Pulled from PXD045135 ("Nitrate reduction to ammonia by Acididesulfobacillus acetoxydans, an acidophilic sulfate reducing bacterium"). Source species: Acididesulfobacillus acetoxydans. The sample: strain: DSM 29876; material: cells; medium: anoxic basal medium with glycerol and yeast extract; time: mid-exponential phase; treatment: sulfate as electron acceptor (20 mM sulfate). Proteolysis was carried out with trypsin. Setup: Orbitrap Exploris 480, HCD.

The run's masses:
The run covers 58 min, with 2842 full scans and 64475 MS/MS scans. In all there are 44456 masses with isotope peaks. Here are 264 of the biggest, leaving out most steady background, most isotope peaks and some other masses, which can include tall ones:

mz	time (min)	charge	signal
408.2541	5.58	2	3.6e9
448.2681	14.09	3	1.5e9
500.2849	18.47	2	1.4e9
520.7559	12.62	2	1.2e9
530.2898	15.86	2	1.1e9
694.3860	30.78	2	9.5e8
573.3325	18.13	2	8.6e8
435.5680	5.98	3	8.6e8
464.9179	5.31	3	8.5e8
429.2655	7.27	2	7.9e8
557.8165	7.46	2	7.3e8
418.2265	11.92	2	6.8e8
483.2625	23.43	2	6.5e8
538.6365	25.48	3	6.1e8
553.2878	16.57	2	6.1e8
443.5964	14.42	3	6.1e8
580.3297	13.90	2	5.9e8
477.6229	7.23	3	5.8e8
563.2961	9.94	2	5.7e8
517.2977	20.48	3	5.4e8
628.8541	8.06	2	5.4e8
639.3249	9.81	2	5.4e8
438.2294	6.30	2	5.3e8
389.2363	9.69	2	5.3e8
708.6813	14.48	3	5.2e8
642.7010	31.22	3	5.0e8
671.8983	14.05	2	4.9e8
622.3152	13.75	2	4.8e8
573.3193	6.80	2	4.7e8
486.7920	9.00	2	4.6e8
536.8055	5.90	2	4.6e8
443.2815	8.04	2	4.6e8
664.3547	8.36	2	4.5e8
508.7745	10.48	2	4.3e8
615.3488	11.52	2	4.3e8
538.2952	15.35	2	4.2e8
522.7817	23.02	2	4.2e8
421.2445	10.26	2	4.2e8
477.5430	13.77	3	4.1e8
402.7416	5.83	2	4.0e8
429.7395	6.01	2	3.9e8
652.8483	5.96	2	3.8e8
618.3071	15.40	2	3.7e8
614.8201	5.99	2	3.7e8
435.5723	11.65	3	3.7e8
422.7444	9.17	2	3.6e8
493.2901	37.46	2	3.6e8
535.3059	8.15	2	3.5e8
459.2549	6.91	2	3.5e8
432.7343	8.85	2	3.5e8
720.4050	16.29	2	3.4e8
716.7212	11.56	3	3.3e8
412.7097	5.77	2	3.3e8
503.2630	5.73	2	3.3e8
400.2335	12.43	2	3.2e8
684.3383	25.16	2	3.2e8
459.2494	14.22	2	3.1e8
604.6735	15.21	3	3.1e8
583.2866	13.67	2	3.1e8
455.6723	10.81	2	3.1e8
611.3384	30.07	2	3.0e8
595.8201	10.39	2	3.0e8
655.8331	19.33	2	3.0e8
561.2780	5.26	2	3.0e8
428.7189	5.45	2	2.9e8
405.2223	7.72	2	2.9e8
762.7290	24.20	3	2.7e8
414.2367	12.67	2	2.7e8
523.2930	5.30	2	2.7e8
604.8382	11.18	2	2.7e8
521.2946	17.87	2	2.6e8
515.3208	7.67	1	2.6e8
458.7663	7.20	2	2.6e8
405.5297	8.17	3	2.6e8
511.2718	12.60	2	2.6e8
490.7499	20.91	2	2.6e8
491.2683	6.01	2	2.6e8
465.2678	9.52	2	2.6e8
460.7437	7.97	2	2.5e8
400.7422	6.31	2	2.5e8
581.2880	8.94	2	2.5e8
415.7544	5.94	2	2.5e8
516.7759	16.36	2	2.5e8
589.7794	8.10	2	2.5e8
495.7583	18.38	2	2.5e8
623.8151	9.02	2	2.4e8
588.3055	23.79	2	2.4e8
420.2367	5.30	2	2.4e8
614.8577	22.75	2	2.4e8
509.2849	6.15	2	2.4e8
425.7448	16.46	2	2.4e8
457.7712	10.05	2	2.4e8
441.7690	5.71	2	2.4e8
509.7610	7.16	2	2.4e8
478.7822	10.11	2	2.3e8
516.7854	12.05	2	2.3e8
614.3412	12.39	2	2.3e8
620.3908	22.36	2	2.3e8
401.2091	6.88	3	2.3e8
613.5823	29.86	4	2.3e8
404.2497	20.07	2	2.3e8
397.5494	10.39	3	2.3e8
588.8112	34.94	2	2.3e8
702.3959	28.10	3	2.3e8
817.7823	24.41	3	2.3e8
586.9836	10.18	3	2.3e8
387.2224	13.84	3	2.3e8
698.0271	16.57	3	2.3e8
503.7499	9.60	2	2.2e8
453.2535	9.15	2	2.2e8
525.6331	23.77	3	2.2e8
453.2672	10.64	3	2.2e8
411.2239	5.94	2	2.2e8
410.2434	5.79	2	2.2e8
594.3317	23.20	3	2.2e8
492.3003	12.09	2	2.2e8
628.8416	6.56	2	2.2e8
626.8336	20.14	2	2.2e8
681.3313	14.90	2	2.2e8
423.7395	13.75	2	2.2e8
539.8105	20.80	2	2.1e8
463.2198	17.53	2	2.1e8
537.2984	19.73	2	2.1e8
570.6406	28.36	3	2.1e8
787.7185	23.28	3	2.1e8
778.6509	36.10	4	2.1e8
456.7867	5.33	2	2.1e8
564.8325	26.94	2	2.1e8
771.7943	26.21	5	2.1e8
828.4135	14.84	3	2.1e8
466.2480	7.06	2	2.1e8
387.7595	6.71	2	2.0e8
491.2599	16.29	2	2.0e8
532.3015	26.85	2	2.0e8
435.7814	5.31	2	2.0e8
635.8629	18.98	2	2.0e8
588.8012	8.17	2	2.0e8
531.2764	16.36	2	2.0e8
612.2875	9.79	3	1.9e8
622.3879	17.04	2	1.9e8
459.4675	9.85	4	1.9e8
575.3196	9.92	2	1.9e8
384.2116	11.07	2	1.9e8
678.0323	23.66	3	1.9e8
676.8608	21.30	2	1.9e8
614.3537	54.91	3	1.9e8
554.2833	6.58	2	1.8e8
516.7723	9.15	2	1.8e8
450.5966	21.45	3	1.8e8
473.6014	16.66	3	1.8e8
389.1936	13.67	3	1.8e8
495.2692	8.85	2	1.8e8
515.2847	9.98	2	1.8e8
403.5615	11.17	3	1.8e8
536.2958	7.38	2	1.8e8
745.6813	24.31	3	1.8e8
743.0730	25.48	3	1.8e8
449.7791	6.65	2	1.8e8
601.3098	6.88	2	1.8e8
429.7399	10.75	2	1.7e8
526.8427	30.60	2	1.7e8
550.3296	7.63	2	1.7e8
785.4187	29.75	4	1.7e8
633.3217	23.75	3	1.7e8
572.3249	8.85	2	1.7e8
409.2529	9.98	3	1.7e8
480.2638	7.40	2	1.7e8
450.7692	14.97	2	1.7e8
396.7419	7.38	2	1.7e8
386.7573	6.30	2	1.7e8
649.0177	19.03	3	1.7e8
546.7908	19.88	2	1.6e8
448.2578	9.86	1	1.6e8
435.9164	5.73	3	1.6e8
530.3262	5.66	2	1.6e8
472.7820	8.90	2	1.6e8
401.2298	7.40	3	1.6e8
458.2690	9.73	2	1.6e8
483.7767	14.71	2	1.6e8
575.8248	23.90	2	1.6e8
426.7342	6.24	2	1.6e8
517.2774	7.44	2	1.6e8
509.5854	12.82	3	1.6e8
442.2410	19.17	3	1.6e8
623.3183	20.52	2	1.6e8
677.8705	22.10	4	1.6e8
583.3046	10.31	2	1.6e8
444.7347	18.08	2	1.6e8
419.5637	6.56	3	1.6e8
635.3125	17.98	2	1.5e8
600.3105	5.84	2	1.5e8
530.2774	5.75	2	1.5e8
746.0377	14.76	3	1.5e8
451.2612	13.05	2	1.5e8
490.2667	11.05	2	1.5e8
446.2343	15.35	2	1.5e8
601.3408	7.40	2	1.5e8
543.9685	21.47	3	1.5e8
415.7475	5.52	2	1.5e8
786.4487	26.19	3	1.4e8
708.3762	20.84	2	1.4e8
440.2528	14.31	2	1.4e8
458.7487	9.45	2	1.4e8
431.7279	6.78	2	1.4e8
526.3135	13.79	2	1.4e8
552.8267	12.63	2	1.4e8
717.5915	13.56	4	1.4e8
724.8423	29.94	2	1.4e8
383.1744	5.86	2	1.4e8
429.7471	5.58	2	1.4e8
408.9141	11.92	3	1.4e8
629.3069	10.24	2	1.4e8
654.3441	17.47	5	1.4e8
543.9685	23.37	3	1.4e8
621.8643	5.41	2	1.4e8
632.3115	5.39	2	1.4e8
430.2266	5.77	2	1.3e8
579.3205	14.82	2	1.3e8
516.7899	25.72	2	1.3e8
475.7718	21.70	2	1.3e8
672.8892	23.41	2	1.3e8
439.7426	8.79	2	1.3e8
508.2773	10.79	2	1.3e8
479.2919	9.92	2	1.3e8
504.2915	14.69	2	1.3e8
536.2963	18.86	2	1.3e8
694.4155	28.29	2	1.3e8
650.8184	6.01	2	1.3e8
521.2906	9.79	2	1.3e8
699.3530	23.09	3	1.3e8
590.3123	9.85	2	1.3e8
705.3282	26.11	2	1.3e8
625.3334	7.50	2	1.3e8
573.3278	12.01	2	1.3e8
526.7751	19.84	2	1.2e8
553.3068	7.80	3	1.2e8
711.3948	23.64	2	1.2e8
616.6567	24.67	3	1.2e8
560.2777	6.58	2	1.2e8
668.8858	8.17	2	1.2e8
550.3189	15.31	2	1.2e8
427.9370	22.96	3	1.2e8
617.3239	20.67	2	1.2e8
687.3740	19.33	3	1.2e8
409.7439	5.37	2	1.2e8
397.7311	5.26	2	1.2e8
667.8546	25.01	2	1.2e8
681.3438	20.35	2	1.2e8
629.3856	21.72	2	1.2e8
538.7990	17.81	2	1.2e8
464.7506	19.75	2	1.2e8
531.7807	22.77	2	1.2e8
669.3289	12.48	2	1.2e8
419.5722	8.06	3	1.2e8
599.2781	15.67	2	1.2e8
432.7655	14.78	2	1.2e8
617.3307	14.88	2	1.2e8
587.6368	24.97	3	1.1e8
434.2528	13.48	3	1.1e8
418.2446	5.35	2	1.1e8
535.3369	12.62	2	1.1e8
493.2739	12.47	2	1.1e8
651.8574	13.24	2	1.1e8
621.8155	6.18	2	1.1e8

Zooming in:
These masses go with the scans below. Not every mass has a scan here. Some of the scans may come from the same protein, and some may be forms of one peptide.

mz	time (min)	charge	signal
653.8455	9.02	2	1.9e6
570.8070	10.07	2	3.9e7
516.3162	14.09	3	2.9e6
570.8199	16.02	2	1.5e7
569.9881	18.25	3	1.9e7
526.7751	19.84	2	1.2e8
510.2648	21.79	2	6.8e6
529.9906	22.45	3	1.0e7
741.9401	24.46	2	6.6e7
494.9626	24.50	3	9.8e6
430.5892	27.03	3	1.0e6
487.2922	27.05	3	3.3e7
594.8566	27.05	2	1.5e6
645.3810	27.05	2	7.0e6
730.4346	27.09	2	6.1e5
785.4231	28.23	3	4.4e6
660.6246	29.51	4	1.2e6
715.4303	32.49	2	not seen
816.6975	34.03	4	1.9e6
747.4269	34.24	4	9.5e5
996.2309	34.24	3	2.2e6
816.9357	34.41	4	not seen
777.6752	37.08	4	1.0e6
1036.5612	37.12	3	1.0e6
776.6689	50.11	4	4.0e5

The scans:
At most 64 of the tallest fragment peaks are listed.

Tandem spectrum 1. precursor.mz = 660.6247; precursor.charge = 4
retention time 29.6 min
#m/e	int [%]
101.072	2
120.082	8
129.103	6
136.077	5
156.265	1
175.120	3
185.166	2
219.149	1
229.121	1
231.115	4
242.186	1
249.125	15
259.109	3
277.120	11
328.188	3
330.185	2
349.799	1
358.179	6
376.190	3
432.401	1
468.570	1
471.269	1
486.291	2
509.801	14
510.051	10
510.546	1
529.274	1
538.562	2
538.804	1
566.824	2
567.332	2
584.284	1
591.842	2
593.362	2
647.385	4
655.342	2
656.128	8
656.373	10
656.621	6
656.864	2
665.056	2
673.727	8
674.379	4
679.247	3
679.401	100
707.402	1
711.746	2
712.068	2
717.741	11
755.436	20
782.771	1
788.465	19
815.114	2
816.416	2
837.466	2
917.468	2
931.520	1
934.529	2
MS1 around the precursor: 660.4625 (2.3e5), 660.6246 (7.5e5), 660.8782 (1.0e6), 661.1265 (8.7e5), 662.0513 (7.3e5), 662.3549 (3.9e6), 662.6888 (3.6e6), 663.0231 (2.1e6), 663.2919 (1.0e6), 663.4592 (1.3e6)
Possible sequences: {"EFVLDPGSRKPVETLANLTQLRR": "fairly confident, 90%"}
Source protein: CO dehydrogenase/acetyl-CoA synthase delta subunit, TIM barrel (DEACI_1303, A0A8S0VXF1)
Fragment matches: 101.072 Q immonium; 120.082 F immonium; 175.120 y1; 229.121 LD internal; 249.125 a2; 259.109 b2-H2O; 277.120 b2; 328.188 VLD internal; 358.179 b3-H2O; 376.190 b3; 471.269 b4-H2O; 486.291 y8^2; 593.362 y10^2; 656.128 precursor-H2O^4; 656.373 precursor-NH3^4; 656.621 precursor-NH3^4+i; 679.401 y18^3; 707.402 y12^2; 717.741 y19^3; 755.436 y20^3; 788.465 y21^3; 837.466 y22^3

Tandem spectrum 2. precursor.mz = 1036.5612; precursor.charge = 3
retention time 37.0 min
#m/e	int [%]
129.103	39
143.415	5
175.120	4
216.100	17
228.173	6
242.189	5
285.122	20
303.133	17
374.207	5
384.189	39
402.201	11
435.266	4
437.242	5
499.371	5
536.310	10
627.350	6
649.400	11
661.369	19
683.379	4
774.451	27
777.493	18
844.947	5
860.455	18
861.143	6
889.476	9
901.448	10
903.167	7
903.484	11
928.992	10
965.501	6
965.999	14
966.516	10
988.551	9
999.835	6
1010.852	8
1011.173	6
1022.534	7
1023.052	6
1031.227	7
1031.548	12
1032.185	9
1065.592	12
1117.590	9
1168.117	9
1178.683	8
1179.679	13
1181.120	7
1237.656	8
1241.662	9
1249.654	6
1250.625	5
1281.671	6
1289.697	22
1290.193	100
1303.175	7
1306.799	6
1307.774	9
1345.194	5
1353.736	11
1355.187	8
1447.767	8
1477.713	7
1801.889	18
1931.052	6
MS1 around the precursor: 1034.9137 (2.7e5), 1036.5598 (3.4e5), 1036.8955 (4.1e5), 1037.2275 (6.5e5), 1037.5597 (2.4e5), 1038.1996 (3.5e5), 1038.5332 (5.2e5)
Possible sequences: {"SQSVKPPELVIKPVQNDMEVDIPEFLR": "confident, 99%"}
Source protein: Cell division protein FtsZ (ftsZ, A0A8S0WHS3)
Fragment matches: 175.120 y1; 216.100 b2; 285.122 b3-H2O; 303.133 b3; 374.207 a4; 384.189 b4-H2O; 402.201 b4; 435.266 y3; 437.242 PPEL internal; 536.310 PPELV internal; 627.350 b6; 649.400 PPELVI internal; 661.369 y5; 774.451 y6; 889.476 y7; 901.448 y15^2; 965.501 y16^2; 966.516 b9; 988.551 y8; 1065.592 b10; 1117.590 y9; 1178.683 b11; 1289.697 y22^2; 1353.736 y23^2; 1477.713 y12; 1801.889 y15

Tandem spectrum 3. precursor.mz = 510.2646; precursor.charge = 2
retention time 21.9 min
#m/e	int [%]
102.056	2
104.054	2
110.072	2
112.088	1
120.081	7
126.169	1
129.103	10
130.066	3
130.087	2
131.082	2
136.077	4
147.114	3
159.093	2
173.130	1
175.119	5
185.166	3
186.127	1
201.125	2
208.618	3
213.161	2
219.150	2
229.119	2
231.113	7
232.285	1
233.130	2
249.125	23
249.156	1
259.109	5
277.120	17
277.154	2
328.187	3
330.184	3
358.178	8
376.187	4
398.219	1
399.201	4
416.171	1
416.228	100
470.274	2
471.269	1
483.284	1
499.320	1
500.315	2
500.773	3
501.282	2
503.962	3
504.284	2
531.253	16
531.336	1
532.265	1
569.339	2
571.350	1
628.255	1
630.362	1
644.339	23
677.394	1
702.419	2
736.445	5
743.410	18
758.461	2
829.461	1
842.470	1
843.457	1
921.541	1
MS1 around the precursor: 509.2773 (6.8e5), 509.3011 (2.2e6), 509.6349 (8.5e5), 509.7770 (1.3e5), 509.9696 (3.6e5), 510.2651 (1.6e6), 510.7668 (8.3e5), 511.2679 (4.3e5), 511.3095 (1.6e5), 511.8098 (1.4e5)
Against scan 1, the neutral mass is about 1619.96 Da lighter. Recurring here: that scan's b2, b3 and y1.
Possible sequences: {"EFVLDPGSR": "confident, 99%"}
Source protein: CO dehydrogenase/acetyl-CoA synthase delta subunit, TIM barrel (DEACI_1303, A0A8S0VXF1)
Fragment matches: 102.056 a1; 112.088 R-NH3 immonium; 120.081 F immonium; 175.119 y1; 185.166 VL-CO internal; 201.125 LD-CO internal; 208.618 y4^2; 213.161 VL internal; 229.119 LD internal; 249.125 a2; 259.109 b2-H2O; 277.120 b2; 328.187 VLD internal; 358.178 b3-H2O; 376.187 b3; 398.219 y4-H2O; 399.201 y4-NH3; 416.228 y4; 471.269 b4-H2O; 531.253 y5; 644.339 y6; 743.410 y7

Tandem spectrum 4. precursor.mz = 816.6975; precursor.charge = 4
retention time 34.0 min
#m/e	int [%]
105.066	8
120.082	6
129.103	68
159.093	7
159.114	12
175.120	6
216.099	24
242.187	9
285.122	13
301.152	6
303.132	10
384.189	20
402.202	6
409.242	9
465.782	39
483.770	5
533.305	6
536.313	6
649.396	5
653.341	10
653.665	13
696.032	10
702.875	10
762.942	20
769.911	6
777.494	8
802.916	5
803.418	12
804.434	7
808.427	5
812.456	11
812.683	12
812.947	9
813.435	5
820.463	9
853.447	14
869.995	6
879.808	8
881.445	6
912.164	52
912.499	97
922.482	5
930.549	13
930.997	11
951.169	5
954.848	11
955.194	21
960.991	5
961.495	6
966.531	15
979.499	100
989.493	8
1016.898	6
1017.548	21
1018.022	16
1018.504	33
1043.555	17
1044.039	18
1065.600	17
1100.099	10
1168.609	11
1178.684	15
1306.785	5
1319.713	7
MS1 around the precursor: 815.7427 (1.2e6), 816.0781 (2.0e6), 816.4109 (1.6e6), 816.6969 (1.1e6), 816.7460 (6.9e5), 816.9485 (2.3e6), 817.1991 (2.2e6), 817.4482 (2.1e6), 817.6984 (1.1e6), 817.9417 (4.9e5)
Compared with scan 2, this peptide measures about 156.10 Da heavier. Shared peaks include that scan's b2, b3, b4, b9, b10, b11 and y1. Moved by the same mass, divided by the ion's charge: scan 2's y6 to 930.549 (y7 here), y15^2 to 979.499 (y16^2 here), y16^2 to 1043.555 (y17^2 here).
Possible sequences: {"SQSVKPPELVIKPVQNDMEVDIPEFLRR": "confident, 99%"}
Source protein: Cell division protein FtsZ (ftsZ, A0A8S0WHS3)
Fragment matches: 120.082 F immonium; 175.120 y1; 216.099 b2; 242.187 IK internal; 285.122 b3-H2O; 303.132 b3; 384.189 b4-H2O; 402.202 b4; 409.242 y6^2; 465.782 y7^2; 483.770 b9^2; 533.305 b10^2; 536.313 PPELV internal; 649.396 PPELVI internal; 653.341 y16^3; 696.032 y17^3; 702.875 y11^2; 853.447 b8; 879.808 y22^3; 881.445 y14^2; 912.164 y23^3; 912.499 y23^3+i; 930.549 y7; 966.531 b9; 979.499 y16^2; 1016.898 y26^3; 1043.555 y17^2; 1065.600 b10; 1100.099 y18^2; 1178.684 b11; 1306.785 b12

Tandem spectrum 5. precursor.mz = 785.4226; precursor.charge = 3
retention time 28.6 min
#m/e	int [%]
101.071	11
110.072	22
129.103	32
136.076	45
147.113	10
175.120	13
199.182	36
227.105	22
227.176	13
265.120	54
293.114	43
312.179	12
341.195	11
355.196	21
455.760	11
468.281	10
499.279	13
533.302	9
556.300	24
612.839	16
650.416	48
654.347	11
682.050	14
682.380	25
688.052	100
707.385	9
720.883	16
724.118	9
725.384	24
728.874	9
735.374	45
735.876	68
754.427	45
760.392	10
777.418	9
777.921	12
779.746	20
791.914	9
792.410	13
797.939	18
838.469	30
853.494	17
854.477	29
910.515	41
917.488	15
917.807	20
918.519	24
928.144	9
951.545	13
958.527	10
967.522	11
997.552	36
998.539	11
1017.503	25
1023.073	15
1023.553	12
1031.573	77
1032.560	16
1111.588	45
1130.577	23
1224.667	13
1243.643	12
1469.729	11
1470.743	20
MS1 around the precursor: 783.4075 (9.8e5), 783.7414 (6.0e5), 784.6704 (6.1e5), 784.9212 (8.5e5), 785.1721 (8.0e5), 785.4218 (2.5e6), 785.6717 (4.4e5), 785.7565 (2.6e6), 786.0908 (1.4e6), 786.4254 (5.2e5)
Possible sequences: {"YEPEKIADALLNSGVADKVGHK": "confident, 99%"}
Source protein: CO dehydrogenase/acetyl-CoA synthase delta subunit, TIM barrel (DEACI_1303, A0A8S0VXF1)
Fragment matches: 110.072 H immonium; 129.103 y1-H2O; 136.076 Y immonium; 147.113 y1; 199.182 LL-CO internal; 227.105 EP internal; 227.176 LL internal; 265.120 a2; 293.114 b2; 341.195 y3; 455.760 y9^2; 468.281 PEKI internal; 499.279 y10^2; 556.300 y11^2; 612.839 y12^2; 654.347 PEKIAD internal; 688.052 y20^3; 754.427 y7; 760.392 b6; 779.746 precursor-NH3^3; 791.914 b15-H2O^2; 792.410 b15-NH3^2; 797.939 y16^2; 853.494 y8; 854.477 y17^2; 910.515 y9; 918.519 y18^2; 997.552 y10; 998.539 b19-H2O^2; 1017.503 b9; 1023.073 y20-NH3^2; 1031.573 y20^2; 1111.588 y11; 1130.577 b10; 1224.667 y12

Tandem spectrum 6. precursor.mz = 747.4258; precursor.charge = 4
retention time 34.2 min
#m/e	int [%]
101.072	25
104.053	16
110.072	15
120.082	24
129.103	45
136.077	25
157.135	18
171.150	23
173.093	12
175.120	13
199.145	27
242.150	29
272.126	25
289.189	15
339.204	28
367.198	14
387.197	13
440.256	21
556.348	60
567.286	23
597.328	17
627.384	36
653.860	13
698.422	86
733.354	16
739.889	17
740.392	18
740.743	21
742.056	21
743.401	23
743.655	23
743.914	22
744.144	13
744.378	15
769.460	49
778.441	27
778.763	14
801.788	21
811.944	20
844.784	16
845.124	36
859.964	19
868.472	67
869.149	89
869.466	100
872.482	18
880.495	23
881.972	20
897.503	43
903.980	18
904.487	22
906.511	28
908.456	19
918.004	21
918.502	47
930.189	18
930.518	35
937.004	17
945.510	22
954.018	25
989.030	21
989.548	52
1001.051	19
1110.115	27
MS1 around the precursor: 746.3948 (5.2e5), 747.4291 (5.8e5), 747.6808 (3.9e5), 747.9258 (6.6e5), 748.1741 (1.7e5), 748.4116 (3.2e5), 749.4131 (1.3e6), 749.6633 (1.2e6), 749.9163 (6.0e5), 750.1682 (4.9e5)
Possible sequences: {"VVADHTEKSLLLLSDNVAALQAAAPAVAAK": "fairly confident, 90%"}
Source protein: CO dehydrogenase/acetyl-CoA synthase delta subunit, TIM barrel (DEACI_1303, A0A8S0VXF1)
Fragment matches: 101.072 Q immonium; 110.072 H immonium; 129.103 y1-H2O; 171.150 a2; 199.145 b2; 242.150 VAA internal; 289.189 y3; 339.204 APAV internal; 367.198 b4-H2O; 556.348 y6; 597.328 b11^2; 627.384 y7; 653.860 b12^2; 698.422 y8; 769.460 y9; 859.964 b16-NH3^2; 868.472 b16^2; 880.495 y10-NH3; 897.503 y10; 906.511 y27^3; 918.004 b17^2; 930.189 y28^3; 930.518 y28^3+i; 989.030 b19^2

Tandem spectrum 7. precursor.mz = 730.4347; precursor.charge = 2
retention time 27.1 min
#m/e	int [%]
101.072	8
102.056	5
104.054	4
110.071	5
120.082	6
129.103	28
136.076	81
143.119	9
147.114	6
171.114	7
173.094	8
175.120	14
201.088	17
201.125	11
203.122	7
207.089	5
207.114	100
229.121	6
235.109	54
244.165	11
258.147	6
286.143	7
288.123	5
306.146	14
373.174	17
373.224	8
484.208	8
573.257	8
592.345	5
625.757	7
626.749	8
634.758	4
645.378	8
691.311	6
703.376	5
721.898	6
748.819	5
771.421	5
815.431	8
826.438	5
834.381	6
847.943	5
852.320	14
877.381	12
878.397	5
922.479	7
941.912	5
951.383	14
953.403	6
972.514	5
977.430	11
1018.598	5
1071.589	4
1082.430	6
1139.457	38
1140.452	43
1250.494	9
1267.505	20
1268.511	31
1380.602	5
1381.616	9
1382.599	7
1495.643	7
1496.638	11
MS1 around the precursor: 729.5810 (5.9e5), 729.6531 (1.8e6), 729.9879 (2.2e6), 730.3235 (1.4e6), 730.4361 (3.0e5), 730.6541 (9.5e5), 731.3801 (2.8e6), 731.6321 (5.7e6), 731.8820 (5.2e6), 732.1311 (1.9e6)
Possible sequences: {"GLTGLEIYKQLPK": "fairly confident, 90%"}
Source protein: CO dehydrogenase/acetyl-CoA synthase delta subunit, TIM barrel (DEACI_1303, A0A8S0VXF1)
Fragment matches: 101.072 Q immonium; 102.056 E immonium; 129.103 y1-H2O; 136.076 Y immonium; 143.119 a2; 147.114 y1; 171.114 b2; 244.165 y2; 645.378 y11^2; 1018.598 y8

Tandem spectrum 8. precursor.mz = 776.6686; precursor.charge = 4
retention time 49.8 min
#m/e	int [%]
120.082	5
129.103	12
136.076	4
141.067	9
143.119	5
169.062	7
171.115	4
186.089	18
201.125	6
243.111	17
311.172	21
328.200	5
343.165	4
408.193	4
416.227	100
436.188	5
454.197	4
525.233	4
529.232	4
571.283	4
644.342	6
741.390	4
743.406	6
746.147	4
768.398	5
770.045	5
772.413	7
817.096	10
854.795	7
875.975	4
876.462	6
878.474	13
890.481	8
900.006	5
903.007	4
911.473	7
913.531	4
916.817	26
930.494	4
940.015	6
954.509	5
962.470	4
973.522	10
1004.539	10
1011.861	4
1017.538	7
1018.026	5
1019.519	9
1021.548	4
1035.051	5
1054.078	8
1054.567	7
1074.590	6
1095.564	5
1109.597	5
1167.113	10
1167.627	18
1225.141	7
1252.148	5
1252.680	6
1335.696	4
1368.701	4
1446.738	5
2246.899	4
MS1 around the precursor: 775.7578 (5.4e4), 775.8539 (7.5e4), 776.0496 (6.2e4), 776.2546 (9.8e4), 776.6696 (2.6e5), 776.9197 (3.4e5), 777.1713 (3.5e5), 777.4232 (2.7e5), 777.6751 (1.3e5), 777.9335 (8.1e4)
Against scan 3, this peptide measures about 2084.13 Da heavier. Shared peaks include that scan's y4, y6 and y7.
Possible sequences: {"ANGLDALNDLVEKAQALGYKEFVLDPGSR": "fairly confident, 90%"}
Source protein: CO dehydrogenase/acetyl-CoA synthase delta subunit, TIM barrel (DEACI_1303, A0A8S0VXF1)
Fragment matches: 120.082 F immonium; 136.076 Y immonium; 143.119 GL-CO internal; 169.062 b2-NH3; 171.115 GL internal; 186.089 b2; 243.111 b3; 328.200 KAQ internal; 343.165 LND internal; 416.227 y4; 454.197 b5-NH3; 525.233 b6-NH3; 644.342 y6; 743.406 y7; 768.398 b15-NH3^2; 772.413 precursor-NH3^4; 817.096 y22^3; 854.795 y23^3; 875.975 y16^2; 878.474 y24^3; 890.481 y8; 916.817 y25^3; 940.015 y17^2; 954.509 y26^3; 973.522 y27^3; 1004.539 y18^2; 1019.519 y9; 1054.078 y19^2; 1225.141 y22^2; 1335.696 b13-H2O

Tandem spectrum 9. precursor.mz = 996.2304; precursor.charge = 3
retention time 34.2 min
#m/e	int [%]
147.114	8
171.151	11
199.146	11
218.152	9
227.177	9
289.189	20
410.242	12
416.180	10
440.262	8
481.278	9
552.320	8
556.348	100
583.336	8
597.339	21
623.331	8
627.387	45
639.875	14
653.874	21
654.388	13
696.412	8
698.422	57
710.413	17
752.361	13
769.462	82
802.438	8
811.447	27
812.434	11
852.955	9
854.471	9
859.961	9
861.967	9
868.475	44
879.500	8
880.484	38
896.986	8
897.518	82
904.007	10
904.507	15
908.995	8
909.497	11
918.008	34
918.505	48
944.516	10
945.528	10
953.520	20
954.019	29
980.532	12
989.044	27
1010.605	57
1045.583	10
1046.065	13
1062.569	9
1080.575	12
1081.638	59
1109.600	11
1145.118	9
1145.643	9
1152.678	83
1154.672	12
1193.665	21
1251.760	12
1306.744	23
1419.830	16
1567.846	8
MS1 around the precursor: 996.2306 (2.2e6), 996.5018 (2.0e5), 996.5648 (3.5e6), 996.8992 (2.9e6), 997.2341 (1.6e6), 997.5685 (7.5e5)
Same neutral mass as scan 6, at another charge and at about the same time. Shared peaks include that scan's b17^2, b19^2, y3, y6, y7, y8, y9 and y10.
Possible sequences: {"VVADHTEKSLLLLSDNVAALQAAAPAVAAK": "confident, 99%"}
Source protein: CO dehydrogenase/acetyl-CoA synthase delta subunit, TIM barrel (DEACI_1303, A0A8S0VXF1)
Fragment matches: 147.114 y1; 171.151 a2; 199.146 b2; 218.152 y2; 227.177 LL internal; 289.189 y3; 410.242 PAVAA internal; 416.180 SDNV internal; 556.348 y6; 597.339 b11^2; 627.387 y7; 653.874 b12^2; 698.422 y8; 710.413 b13^2; 752.361 b7; 769.462 y9; 802.438 b15-H2O^2; 811.447 b15^2; 859.961 b16-NH3^2; 868.475 b16^2; 880.484 y10-NH3; 897.518 y10; 908.995 b17-H2O^2; 909.497 b17-NH3^2; 918.008 b17^2; 918.505 b17^2+i; 944.516 b18-H2O^2; 953.520 b18^2; 954.019 b18^2+i; 980.532 b19-NH3^2; 989.044 b19^2; 1010.605 y11; 1045.583 b20^2; 1062.569 b10-H2O; 1080.575 b10; 1081.638 y12; 1109.600 b21^2; 1145.118 b22^2; 1152.678 y13; 1193.665 b11; 1251.760 y14; 1306.744 b12; 1419.830 b13; 1567.846 y17

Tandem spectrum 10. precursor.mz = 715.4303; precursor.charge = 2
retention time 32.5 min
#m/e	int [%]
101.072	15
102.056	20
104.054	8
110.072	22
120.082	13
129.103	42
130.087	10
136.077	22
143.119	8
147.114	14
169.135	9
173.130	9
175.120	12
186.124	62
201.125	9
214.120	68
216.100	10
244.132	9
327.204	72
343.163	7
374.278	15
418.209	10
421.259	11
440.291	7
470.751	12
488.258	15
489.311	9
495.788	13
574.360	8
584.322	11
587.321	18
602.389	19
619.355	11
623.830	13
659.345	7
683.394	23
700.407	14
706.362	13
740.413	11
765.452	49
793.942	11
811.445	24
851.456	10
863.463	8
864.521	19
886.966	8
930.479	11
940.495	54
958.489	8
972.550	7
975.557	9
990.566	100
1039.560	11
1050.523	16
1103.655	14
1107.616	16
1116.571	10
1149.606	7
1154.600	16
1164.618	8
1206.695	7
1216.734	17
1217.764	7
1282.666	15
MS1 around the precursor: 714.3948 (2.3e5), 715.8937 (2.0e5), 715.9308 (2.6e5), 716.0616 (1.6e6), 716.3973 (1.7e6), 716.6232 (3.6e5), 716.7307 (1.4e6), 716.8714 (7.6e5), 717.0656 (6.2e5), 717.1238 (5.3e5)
Possible sequences: {"NVIIPGYVAVISGK": "fairly confident, 90%"}
Source protein: CO dehydrogenase/acetyl-CoA synthase delta subunit, TIM barrel (DEACI_1303, A0A8S0VXF1)
Fragment matches: 129.103 y1-H2O; 130.087 y1-NH3; 136.077 Y immonium; 147.114 y1; 186.124 a2; 214.120 b2; 327.204 b3; 440.291 b4; 495.788 y10^2; 574.360 y6; 587.321 PGYVAV internal; 972.550 y10-H2O; 990.566 y10; 1103.655 y11; 1216.734 y12
Apparently also in the isolation window: GLLHYVGAEVDQVYLDKVK, charge 3, m/z 716.06; its peaks: 374.278 y3; 421.259 b4; 584.322 b5; 602.389 y5; 683.394 b6; 740.413 b7; 765.452 y6; 864.521 y7; 940.495 b9; 1039.560 b10; 1107.616 y9; 1154.600 b11

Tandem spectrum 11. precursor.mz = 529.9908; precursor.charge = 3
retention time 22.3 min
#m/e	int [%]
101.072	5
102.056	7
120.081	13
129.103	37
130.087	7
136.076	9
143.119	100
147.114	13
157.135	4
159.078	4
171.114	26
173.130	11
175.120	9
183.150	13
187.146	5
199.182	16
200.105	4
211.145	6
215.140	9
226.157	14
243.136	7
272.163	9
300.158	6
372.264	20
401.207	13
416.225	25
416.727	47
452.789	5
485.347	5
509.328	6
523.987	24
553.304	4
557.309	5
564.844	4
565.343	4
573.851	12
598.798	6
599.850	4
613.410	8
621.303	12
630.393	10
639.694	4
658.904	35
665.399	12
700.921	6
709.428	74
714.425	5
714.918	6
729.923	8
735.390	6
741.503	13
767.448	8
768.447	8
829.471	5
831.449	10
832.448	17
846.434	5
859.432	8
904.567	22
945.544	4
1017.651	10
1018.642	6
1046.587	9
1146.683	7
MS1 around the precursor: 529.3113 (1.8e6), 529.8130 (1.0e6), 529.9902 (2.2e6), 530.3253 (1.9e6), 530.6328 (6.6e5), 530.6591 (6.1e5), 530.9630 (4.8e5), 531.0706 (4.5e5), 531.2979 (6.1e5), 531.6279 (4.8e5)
Against scan 7, this peptide measures about 128.10 Da heavier. The peaks in common include scan 7's b2 and y1. Moved by the same mass, divided by the ion's charge: that scan's y2 to 372.264 (y3 here), y11^2 to 709.428 (y12^2 here).
Possible sequences: {"GLTGLEIYKQLPKK": "confident, 99%"}
Source protein: CO dehydrogenase/acetyl-CoA synthase delta subunit, TIM barrel (DEACI_1303, A0A8S0VXF1)
Fragment matches: 101.072 Q immonium; 102.056 E immonium; 129.103 y1-H2O; 130.087 y1-NH3; 136.076 Y immonium; 143.119 a2; 147.114 y1; 159.078 TG internal; 171.114 b2; 183.150 LP-CO internal; 187.146 LT-CO internal; 211.145 LP internal; 215.140 LT internal; 226.157 PK internal; 243.136 LE internal; 272.163 b3; 300.158 GLE internal; 372.264 y3; 401.207 TGLE internal; 452.789 y7^2; 485.347 y4; 509.328 y8^2; 523.987 precursor-H2O^3; 553.304 b6-H2O; 564.844 y9-H2O^2; 565.343 y9-NH3^2; 573.851 y9^2; 599.850 b11-H2O^2; 613.410 y5; 630.393 y10^2; 658.904 y11^2; 700.921 y12-NH3^2; 709.428 y12^2; 741.503 y6; 904.567 y7; 1017.651 y8

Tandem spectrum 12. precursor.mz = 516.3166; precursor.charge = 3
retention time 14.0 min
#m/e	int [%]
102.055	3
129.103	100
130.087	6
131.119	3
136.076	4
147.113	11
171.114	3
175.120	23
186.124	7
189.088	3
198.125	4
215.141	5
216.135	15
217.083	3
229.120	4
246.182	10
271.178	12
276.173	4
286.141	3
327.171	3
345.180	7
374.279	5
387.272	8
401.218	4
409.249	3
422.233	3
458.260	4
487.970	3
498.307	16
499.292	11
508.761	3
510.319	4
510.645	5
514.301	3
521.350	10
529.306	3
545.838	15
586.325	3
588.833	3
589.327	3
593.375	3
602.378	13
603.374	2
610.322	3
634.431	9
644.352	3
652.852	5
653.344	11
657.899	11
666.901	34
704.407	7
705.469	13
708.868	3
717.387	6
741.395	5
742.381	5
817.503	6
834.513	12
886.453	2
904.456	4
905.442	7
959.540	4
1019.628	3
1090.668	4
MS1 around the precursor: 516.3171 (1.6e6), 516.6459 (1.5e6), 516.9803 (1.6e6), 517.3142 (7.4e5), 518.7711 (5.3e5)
Possible sequences: no peptide assigned
Part of the spectrum fits: SKELAGKEALFKVK, charge 3, m/z 516.65; its peaks: 147.113 y1; 216.135 b2; 246.182 y2; 374.279 y3; 458.260 b4; 634.431 y5; 705.469 y6; 834.513 y7; 1019.628 y9; 1090.668 y10

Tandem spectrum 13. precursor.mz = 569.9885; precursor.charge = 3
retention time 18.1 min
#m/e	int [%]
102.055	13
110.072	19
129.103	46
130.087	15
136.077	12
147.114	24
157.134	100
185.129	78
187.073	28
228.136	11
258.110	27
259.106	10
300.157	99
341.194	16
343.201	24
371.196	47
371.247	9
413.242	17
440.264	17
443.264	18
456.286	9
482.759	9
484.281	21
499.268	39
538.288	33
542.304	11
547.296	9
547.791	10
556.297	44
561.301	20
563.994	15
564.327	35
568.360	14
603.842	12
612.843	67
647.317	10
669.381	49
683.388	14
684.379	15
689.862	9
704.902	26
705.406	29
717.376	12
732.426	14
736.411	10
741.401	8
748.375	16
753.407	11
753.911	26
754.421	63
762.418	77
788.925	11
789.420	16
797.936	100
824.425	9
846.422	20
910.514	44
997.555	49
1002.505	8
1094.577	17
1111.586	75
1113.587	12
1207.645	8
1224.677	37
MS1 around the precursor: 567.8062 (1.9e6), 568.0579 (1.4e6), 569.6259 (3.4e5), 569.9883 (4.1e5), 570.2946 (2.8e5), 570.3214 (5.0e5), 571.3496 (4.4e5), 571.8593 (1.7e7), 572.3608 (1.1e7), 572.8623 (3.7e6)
Compared with scan 5, the neutral mass is about 646.30 Da lighter. Shared peaks include scan 5's y7, y9, y10, y11, y11^2, y12, y12^2 and y16^2. Shifted by that mass: scan 5's b9 to 371.196 (b4 here), b10 to 484.281 (b5 here).
Possible sequences: {"IADALLNSGVADKVGHK": "confident, 99%"}
Source protein: CO dehydrogenase/acetyl-CoA synthase delta subunit, TIM barrel (DEACI_1303, A0A8S0VXF1)
Fragment matches: 110.072 H immonium; 129.103 y1-H2O; 130.087 y1-NH3; 147.114 y1; 157.134 a2; 185.129 b2; 187.073 AD internal; 228.136 LN internal; 258.110 ADA internal; 259.106 NSG internal; 300.157 b3; 341.194 y3; 343.201 a4; 371.196 b4; 413.242 DALL internal; 440.264 y4; 456.286 a5; 484.281 b5; 547.296 y11-H2O^2; 547.791 y11-NH3^2; 556.297 y11^2; 563.994 precursor-H2O^3; 568.360 y5; 603.842 y12-H2O^2; 612.843 y12^2; 669.381 y13^2; 683.388 y6; 684.379 b14^2; 704.902 y14^2; 705.406 y14^2+i; 736.411 y7-H2O; 753.407 y15-H2O^2; 753.911 y15-NH3^2; 754.421 y7; 762.418 y15^2; 788.925 y16-H2O^2; 789.420 y16-NH3^2; 797.936 y16^2; 910.514 y9; 997.555 y10; 1094.577 y11-NH3; 1111.586 y11; 1207.645 y12-NH3; 1224.677 y12
Apparently also in the isolation window: IRFNGEELTGM[+15.9949]PAQK, charge 3, m/z 569.63; its peaks: 443.264 y4; 647.317 y6; 717.376 b6; 748.375 y7

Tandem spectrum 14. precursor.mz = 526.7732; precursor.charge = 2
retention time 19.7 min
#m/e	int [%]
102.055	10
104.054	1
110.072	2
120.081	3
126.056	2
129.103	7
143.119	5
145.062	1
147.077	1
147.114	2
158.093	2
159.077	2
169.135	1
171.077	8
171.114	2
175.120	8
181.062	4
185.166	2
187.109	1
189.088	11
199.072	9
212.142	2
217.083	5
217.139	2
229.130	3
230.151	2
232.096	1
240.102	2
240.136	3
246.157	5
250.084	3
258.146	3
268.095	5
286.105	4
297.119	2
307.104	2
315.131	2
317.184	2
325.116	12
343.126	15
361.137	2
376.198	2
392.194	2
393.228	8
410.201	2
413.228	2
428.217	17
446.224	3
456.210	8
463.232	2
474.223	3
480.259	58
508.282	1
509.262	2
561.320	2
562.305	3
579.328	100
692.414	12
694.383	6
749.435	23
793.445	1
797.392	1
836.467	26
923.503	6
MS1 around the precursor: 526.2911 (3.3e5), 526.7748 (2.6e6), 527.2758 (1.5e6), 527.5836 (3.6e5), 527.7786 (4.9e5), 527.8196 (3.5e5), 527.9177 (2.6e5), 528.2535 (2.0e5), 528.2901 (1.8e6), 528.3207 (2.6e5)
Possible sequences: {"ESSGIVSFAR": "confident, 99%"}
Source protein: CO dehydrogenase/acetyl-CoA synthase delta subunit, TIM barrel (DEACI_1303, A0A8S0VXF1)
Fragment matches: 102.055 a1; 120.081 F immonium; 143.119 GI-CO internal; 145.062 SG internal; 158.093 y1-NH3; 171.114 GI internal; 175.120 y1; 187.109 VS internal; 189.088 a2; 199.072 b2-H2O; 217.083 b2; 229.130 y2-NH3; 232.096 SSG internal; 240.136 SGI-H2O internal; 246.157 y2; 258.146 SGI internal; 286.105 b3-H2O; 343.126 b4-H2O; 361.137 b4; 376.198 y3-NH3; 393.228 y3; 446.224 a5; 456.210 b5-H2O; 463.232 y4-NH3; 474.223 b5; 480.259 y4; 561.320 y5-H2O; 562.305 y5-NH3; 579.328 y5; 692.414 y6; 749.435 y7; 836.467 y8; 923.503 y9

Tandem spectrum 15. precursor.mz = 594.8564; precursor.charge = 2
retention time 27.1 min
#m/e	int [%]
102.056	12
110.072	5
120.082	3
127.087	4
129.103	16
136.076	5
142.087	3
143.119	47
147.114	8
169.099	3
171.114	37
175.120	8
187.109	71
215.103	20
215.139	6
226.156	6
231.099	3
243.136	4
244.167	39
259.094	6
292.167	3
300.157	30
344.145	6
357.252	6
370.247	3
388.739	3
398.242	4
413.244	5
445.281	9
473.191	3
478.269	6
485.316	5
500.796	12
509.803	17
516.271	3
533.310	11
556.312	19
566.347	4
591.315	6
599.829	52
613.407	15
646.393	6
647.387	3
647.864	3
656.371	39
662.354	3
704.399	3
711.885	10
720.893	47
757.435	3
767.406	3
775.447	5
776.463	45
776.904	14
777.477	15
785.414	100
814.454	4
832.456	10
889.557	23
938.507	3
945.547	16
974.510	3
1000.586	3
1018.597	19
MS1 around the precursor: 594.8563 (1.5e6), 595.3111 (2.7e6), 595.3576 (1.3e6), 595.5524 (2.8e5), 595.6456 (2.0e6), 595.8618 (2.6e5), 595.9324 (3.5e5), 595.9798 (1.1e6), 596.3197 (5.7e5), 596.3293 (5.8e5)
Relative to scan 7, this peptide measures about 271.16 Da lighter. The peaks in common include scan 7's b2, y1, y2 and y8. Moved by the same mass, divided by the ion's charge: that scan's y11^2 to 509.803 (y8^2 here).
Possible sequences: {"GLEIYKQLPK": "confident, 99%"}
Source protein: CO dehydrogenase/acetyl-CoA synthase delta subunit, TIM barrel (DEACI_1303, A0A8S0VXF1)
Fragment matches: 102.056 E immonium; 129.103 y1-H2O; 136.076 Y immonium; 143.119 a2; 147.114 y1; 171.114 b2; 215.139 LE-CO internal; 226.156 y2-H2O; 243.136 LE internal; 244.167 y2; 292.167 YK internal; 300.157 b3; 357.252 y3; 370.247 KQL internal; 388.739 y6^2; 413.244 b4; 445.281 y7^2; 485.316 y4; 500.796 y8-H2O^2; 509.803 y8^2; 533.310 IYKQ internal; 566.347 y9^2; 613.407 y5; 704.399 b6; 814.454 b7-H2O; 832.456 b7; 889.557 y7; 945.547 b8; 1000.586 y8-H2O; 1018.597 y8

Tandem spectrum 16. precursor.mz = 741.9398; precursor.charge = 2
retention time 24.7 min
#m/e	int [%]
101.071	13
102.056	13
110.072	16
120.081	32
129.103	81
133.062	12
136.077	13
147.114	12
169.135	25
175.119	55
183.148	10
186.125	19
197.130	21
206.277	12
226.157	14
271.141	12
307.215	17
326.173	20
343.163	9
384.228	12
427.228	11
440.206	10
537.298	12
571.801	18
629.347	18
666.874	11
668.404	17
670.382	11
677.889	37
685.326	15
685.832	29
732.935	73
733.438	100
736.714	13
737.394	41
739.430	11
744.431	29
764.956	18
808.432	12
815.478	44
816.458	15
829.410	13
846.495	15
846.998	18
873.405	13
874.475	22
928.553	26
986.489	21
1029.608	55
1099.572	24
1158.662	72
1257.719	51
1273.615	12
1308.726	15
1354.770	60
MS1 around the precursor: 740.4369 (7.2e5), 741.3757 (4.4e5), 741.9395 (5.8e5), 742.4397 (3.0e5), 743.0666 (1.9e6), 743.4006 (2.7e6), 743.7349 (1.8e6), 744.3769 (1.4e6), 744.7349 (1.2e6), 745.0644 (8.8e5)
Possible sequences: {"KPVETLANLTQLR": "confident, 99%"}
Source protein: CO dehydrogenase/acetyl-CoA synthase delta subunit, TIM barrel (DEACI_1303, A0A8S0VXF1)
Fragment matches: 101.071 Q immonium; 102.056 E immonium; 169.135 PV-CO internal; 175.119 y1; 197.130 PV internal; 226.157 b2; 307.215 b3-H2O; 326.173 PVE internal; 537.298 b5-H2O; 668.404 b6; 677.889 y12^2; 732.935 precursor-H2O^2; 733.438 precursor-H2O^2+i; 739.430 b7; 744.431 y6; 815.478 y7; 928.553 y8; 1029.608 y9; 1158.662 y10; 1257.719 y11; 1308.726 b12; 1354.770 y12

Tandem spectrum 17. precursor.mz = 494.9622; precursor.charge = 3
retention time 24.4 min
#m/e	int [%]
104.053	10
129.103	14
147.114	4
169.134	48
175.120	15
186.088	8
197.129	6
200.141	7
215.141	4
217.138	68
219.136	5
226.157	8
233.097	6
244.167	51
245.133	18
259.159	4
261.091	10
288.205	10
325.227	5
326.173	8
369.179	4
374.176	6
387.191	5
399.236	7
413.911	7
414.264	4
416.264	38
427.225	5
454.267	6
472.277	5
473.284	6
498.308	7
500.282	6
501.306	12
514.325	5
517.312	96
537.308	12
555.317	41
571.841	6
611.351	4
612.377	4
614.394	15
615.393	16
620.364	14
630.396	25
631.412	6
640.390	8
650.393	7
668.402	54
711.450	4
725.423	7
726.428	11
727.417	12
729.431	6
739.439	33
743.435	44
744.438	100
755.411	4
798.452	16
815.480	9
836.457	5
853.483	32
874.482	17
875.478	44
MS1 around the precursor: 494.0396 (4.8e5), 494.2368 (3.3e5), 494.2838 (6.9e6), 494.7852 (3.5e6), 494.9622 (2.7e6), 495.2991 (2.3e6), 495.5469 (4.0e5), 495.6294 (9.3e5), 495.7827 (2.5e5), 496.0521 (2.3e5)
The same neutral mass as scan 16, in a different charge state and at about the same time. Recurring here: that scan's b2, b6, b7, y1, y6 and y7.
Possible sequences: {"KPVETLANLTQLR": "confident, 99%"}
Source protein: CO dehydrogenase/acetyl-CoA synthase delta subunit, TIM barrel (DEACI_1303, A0A8S0VXF1)
Fragment matches: 169.134 PV-CO internal; 175.120 y1; 186.088 AN internal; 197.129 PV internal; 215.141 TL internal; 226.157 b2; 259.159 y4^2; 288.205 y2; 325.227 b3; 326.173 PVE internal; 399.236 y3-NH3; 416.264 y3; 454.267 b4; 500.282 y4-NH3; 517.312 y4; 537.308 b5-H2O; 555.317 b5; 620.364 y11-H2O^2; 630.396 y5; 650.393 b6-H2O; 668.402 b6; 726.428 y6-H2O; 727.417 y6-NH3; 739.439 b7; 744.438 y6; 798.452 y7-NH3; 815.480 y7; 836.457 b8-NH3; 853.483 b8
Apparently also in the isolation window: IMELSGLPK, charge 2, m/z 494.28; its peaks: 147.114 y1; 244.167 y2; 245.133 b2; 374.176 b3; 501.306 y5; 614.394 y6; 743.435 y7

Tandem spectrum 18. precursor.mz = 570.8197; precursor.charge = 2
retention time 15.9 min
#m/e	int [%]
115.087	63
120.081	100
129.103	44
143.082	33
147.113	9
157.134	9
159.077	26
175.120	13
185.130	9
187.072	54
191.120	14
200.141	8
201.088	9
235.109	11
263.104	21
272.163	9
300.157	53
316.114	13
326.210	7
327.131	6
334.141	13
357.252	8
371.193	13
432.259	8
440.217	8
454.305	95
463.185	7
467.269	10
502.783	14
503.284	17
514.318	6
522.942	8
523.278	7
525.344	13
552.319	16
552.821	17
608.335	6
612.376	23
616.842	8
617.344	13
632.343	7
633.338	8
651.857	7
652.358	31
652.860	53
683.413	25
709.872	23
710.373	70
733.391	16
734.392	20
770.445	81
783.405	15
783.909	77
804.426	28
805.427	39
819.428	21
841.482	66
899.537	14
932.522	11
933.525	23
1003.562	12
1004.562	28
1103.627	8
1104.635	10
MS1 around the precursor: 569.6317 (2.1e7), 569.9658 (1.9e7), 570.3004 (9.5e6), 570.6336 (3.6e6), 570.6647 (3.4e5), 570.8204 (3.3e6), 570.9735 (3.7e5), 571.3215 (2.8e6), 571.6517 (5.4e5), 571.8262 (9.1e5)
Possible sequences: {"DALASASAPPIK": "confident, 99%"}
Source protein: CO dehydrogenase/acetyl-CoA synthase delta subunit, TIM barrel (DEACI_1303, A0A8S0VXF1)
Fragment matches: 129.103 y1-H2O; 147.113 y1; 159.077 a2; 187.072 b2; 272.163 a3; 300.157 b3; 357.252 y3; 371.193 b4; 440.217 b5-H2O; 454.305 y4; 525.344 y5; 612.376 y6; 683.413 y7; 770.445 y8; 841.482 y9
Apparently also in the isolation window: AAFDAEVAKATAEKER, charge 3, m/z 569.63; its peaks: 143.082 b2; 175.120 y1; 432.259 y3; 632.343 y5; 733.391 y6; 804.426 y7; 932.522 y8; 1003.562 y9

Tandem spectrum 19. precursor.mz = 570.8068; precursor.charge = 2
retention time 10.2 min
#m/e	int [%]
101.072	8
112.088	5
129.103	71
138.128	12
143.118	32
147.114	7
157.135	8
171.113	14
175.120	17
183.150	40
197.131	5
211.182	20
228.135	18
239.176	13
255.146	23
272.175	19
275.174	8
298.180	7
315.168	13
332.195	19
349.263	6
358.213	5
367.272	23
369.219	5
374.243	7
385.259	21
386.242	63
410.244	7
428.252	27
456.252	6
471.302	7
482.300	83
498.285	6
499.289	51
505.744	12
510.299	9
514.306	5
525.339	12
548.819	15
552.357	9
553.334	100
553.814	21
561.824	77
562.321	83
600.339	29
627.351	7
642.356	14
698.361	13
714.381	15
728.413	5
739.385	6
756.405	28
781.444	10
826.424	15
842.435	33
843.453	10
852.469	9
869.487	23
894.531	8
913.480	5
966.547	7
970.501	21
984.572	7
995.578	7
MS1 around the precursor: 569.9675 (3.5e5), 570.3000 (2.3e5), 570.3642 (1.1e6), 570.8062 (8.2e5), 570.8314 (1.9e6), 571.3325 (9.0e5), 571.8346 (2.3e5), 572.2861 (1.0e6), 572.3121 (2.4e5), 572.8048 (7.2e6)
Possible sequences: {"GLGAGANPEVGAK": "fairly confident, 90%"}
Source protein: Cell division protein FtsZ (ftsZ, A0A8S0WHS3)
Fragment matches: 129.103 y1-H2O; 143.118 a2; 147.114 y1; 171.113 b2; 228.135 b3; 275.174 y3; 374.243 y4; 600.339 y6; 714.381 y7; 842.435 y9; 913.480 y10; 970.501 y11

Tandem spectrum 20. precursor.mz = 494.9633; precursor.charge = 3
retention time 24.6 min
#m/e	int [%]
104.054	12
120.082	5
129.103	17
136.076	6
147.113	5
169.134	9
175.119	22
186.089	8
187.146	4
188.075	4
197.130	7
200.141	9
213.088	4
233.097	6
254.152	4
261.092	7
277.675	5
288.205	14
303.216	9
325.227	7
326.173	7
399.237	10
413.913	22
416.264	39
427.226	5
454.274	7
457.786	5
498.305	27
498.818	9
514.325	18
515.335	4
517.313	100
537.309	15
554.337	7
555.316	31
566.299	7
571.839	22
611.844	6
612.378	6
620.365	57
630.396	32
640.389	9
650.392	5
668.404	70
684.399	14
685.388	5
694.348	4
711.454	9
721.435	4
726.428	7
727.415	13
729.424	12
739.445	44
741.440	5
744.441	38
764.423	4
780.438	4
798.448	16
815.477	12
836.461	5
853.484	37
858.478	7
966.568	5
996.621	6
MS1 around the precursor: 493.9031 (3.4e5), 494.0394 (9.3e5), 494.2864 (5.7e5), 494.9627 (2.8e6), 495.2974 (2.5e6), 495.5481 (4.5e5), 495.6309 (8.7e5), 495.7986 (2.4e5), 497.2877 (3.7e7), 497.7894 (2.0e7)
Same neutral mass as scan 16, at another charge and at about the same time. Shared peaks include that scan's b6, b7, y1, y6 and y7.
Possible sequences: {"KPVETLANLTQLR": "confident, 99%"}
Source protein: CO dehydrogenase/acetyl-CoA synthase delta subunit, TIM barrel (DEACI_1303, A0A8S0VXF1)
Fragment matches: 169.134 PV-CO internal; 175.119 y1; 186.089 AN internal; 197.130 PV internal; 288.205 y2; 325.227 b3; 326.173 PVE internal; 399.237 y3-NH3; 416.264 y3; 454.274 b4; 517.313 y4; 537.309 b5-H2O; 555.316 b5; 620.365 y11-H2O^2; 630.396 y5; 650.392 b6-H2O; 668.404 b6; 721.435 b7-H2O; 726.428 y6-H2O; 727.415 y6-NH3; 739.445 b7; 744.441 y6; 798.448 y7-NH3; 815.477 y7; 836.461 b8-NH3; 853.484 b8; 966.568 b9

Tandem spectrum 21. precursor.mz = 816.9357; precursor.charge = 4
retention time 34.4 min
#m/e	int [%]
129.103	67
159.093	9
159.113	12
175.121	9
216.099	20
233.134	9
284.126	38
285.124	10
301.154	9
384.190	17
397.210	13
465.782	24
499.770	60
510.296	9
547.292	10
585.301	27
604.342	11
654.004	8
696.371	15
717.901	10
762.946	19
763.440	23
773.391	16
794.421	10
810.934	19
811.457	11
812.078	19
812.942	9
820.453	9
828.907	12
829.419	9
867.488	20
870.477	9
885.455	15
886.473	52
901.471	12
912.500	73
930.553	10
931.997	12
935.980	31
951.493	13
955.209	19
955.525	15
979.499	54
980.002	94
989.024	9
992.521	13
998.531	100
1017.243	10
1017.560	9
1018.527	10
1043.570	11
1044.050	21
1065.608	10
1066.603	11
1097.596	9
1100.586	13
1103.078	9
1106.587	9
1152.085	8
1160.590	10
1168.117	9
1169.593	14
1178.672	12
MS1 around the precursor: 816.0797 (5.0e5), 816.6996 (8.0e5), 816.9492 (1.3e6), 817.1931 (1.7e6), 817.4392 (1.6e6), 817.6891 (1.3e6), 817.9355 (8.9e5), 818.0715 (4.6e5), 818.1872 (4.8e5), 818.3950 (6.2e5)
Possible sequences: {"SQSVKPPELVIKPVQN[+0.9840]DMEVDIPEFLRR": "tentative, 50%", "SQSVKPPELVIKPVQ[+0.9840]NDMEVDIPEFLRR": "doubtful, 25%", "other": "doubtful, 25%"}
The doubt is over which residue is modified.
Source protein: Cell division protein FtsZ (ftsZ, A0A8S0WHS3), if the peptide is right
Fragment matches, assuming the first: 175.121 y1; 216.099 b2; 285.124 b3-H2O; 384.190 b4-H2O; 465.782 y7^2; 696.371 y17^3; 912.500 y23^3; 930.553 y7; 955.209 y24^3; 980.002 y16^2; 1017.243 y26^3; 1044.050 y17^2; 1065.608 b10; 1066.603 b10+i; 1100.586 y18^2; 1168.117 b21^2; 1178.672 b11

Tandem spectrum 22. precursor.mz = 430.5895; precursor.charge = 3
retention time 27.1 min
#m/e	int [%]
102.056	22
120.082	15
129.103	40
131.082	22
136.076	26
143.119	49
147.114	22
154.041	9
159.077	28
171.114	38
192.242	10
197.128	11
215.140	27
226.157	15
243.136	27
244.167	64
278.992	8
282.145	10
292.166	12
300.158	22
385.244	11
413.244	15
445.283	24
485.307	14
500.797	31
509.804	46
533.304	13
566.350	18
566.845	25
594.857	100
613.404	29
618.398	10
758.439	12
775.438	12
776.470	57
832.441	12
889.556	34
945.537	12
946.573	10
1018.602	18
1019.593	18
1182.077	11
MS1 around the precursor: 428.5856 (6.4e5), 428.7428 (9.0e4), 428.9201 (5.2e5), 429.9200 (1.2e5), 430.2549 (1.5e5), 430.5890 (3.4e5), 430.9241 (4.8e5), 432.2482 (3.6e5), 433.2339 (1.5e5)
Against scan 15, this peptide measures about 101.05 Da heavier. The two peak together, so the shorter may have broken off the longer in the ion source. Shared peaks include that scan's y2, y4, y5, y7, y7^2, y8, y8^2 and y9^2.
Possible sequences: {"TGLEIYKQLPK": "confident, 99%"}
Source protein: CO dehydrogenase/acetyl-CoA synthase delta subunit, TIM barrel (DEACI_1303, A0A8S0VXF1)
Fragment matches: 102.056 E immonium; 129.103 y1-H2O; 131.082 a2; 136.076 Y immonium; 143.119 GL-CO internal; 147.114 y1; 159.077 b2; 171.114 GL internal; 215.140 LE-CO internal; 226.157 y2-H2O; 243.136 LE internal; 244.167 y2; 282.145 GLE-H2O internal; 292.166 YK internal; 300.158 GLE internal; 413.244 GLEI internal; 445.283 y7^2; 485.307 y4; 500.797 y8-H2O^2; 509.804 y8^2; 566.350 y9^2; 594.857 y10^2; 613.404 y5; 776.470 y6; 889.556 y7; 1018.602 y8

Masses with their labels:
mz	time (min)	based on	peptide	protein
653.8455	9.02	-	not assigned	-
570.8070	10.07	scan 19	GLGAGANPEVGAK	ftsZ
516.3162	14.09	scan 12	not assigned	-
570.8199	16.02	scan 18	DALASASAPPIK	CO dehydrogenase/acetyl-CoA synthase delta subunit, TIM barrel (A0A8S0VXF1)
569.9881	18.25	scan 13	IADALLNSGVADKVGHK	CO dehydrogenase/acetyl-CoA synthase delta subunit, TIM barrel (A0A8S0VXF1)
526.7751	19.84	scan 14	ESSGIVSFAR	CO dehydrogenase/acetyl-CoA synthase delta subunit, TIM barrel (A0A8S0VXF1)
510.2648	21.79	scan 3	EFVLDPGSR	CO dehydrogenase/acetyl-CoA synthase delta subunit, TIM barrel (A0A8S0VXF1)
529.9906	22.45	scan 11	GLTGLEIYKQLPKK	CO dehydrogenase/acetyl-CoA synthase delta subunit, TIM barrel (A0A8S0VXF1)
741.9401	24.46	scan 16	KPVETLANLTQLR	CO dehydrogenase/acetyl-CoA synthase delta subunit, TIM barrel (A0A8S0VXF1)
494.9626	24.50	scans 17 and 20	KPVETLANLTQLR	CO dehydrogenase/acetyl-CoA synthase delta subunit, TIM barrel (A0A8S0VXF1)
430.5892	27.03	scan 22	TGLEIYKQLPK	CO dehydrogenase/acetyl-CoA synthase delta subunit, TIM barrel (A0A8S0VXF1)
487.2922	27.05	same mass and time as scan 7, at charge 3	GLTGLEIYKQLPK	CO dehydrogenase/acetyl-CoA synthase delta subunit, TIM barrel (A0A8S0VXF1)
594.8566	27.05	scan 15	GLEIYKQLPK	CO dehydrogenase/acetyl-CoA synthase delta subunit, TIM barrel (A0A8S0VXF1)
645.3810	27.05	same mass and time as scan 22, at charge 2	TGLEIYKQLPK	CO dehydrogenase/acetyl-CoA synthase delta subunit, TIM barrel (A0A8S0VXF1)
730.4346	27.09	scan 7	GLTGLEIYKQLPK	CO dehydrogenase/acetyl-CoA synthase delta subunit, TIM barrel (A0A8S0VXF1)
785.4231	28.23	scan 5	YEPEKIADALLNSGVADKVGHK	CO dehydrogenase/acetyl-CoA synthase delta subunit, TIM barrel (A0A8S0VXF1)
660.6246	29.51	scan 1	EFVLDPGSRKPVETLANLTQLRR	CO dehydrogenase/acetyl-CoA synthase delta subunit, TIM barrel (A0A8S0VXF1)
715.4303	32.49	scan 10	NVIIPGYVAVISGK	CO dehydrogenase/acetyl-CoA synthase delta subunit, TIM barrel (A0A8S0VXF1)
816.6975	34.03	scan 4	SQSVKPPELVIKPVQNDMEVDIPEFLRR	ftsZ
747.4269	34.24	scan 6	VVADHTEKSLLLLSDNVAALQAAAPAVAAK	CO dehydrogenase/acetyl-CoA synthase delta subunit, TIM barrel (A0A8S0VXF1)
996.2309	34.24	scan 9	VVADHTEKSLLLLSDNVAALQAAAPAVAAK	CO dehydrogenase/acetyl-CoA synthase delta subunit, TIM barrel (A0A8S0VXF1)
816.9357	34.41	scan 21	SQSVKPPELVIKPVQN[+0.9840]DMEVDIPEFLRR (only a guess)	ftsZ, if the peptide is right
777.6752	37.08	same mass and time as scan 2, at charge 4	SQSVKPPELVIKPVQNDMEVDIPEFLR	ftsZ
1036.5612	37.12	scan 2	SQSVKPPELVIKPVQNDMEVDIPEFLR	ftsZ
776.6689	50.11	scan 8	ANGLDALNDLVEKAQALGYKEFVLDPGSR	CO dehydrogenase/acetyl-CoA synthase delta subunit, TIM barrel (A0A8S0VXF1)

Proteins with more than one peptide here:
- Scans 1, 3, 5, 6, 7, 8, 9, 10, 11, 13, 14, 15, 16, 17, 18, 20 and 22: 14 peptides of CO dehydrogenase/acetyl-CoA synthase delta subunit, TIM barrel (DEACI_1303, A0A8S0VXF1). These scans cover residues 2-15, 51-62, 146-175, 205-247, 379-414 and 429-438 of its 443 residues.
- Scans 2, 4 and 19: 3 peptides of Cell division protein FtsZ (ftsZ, A0A8S0WHS3). These scans cover residues 68-80 and 320-347 of its 349 residues. Scan 21 may belong here too.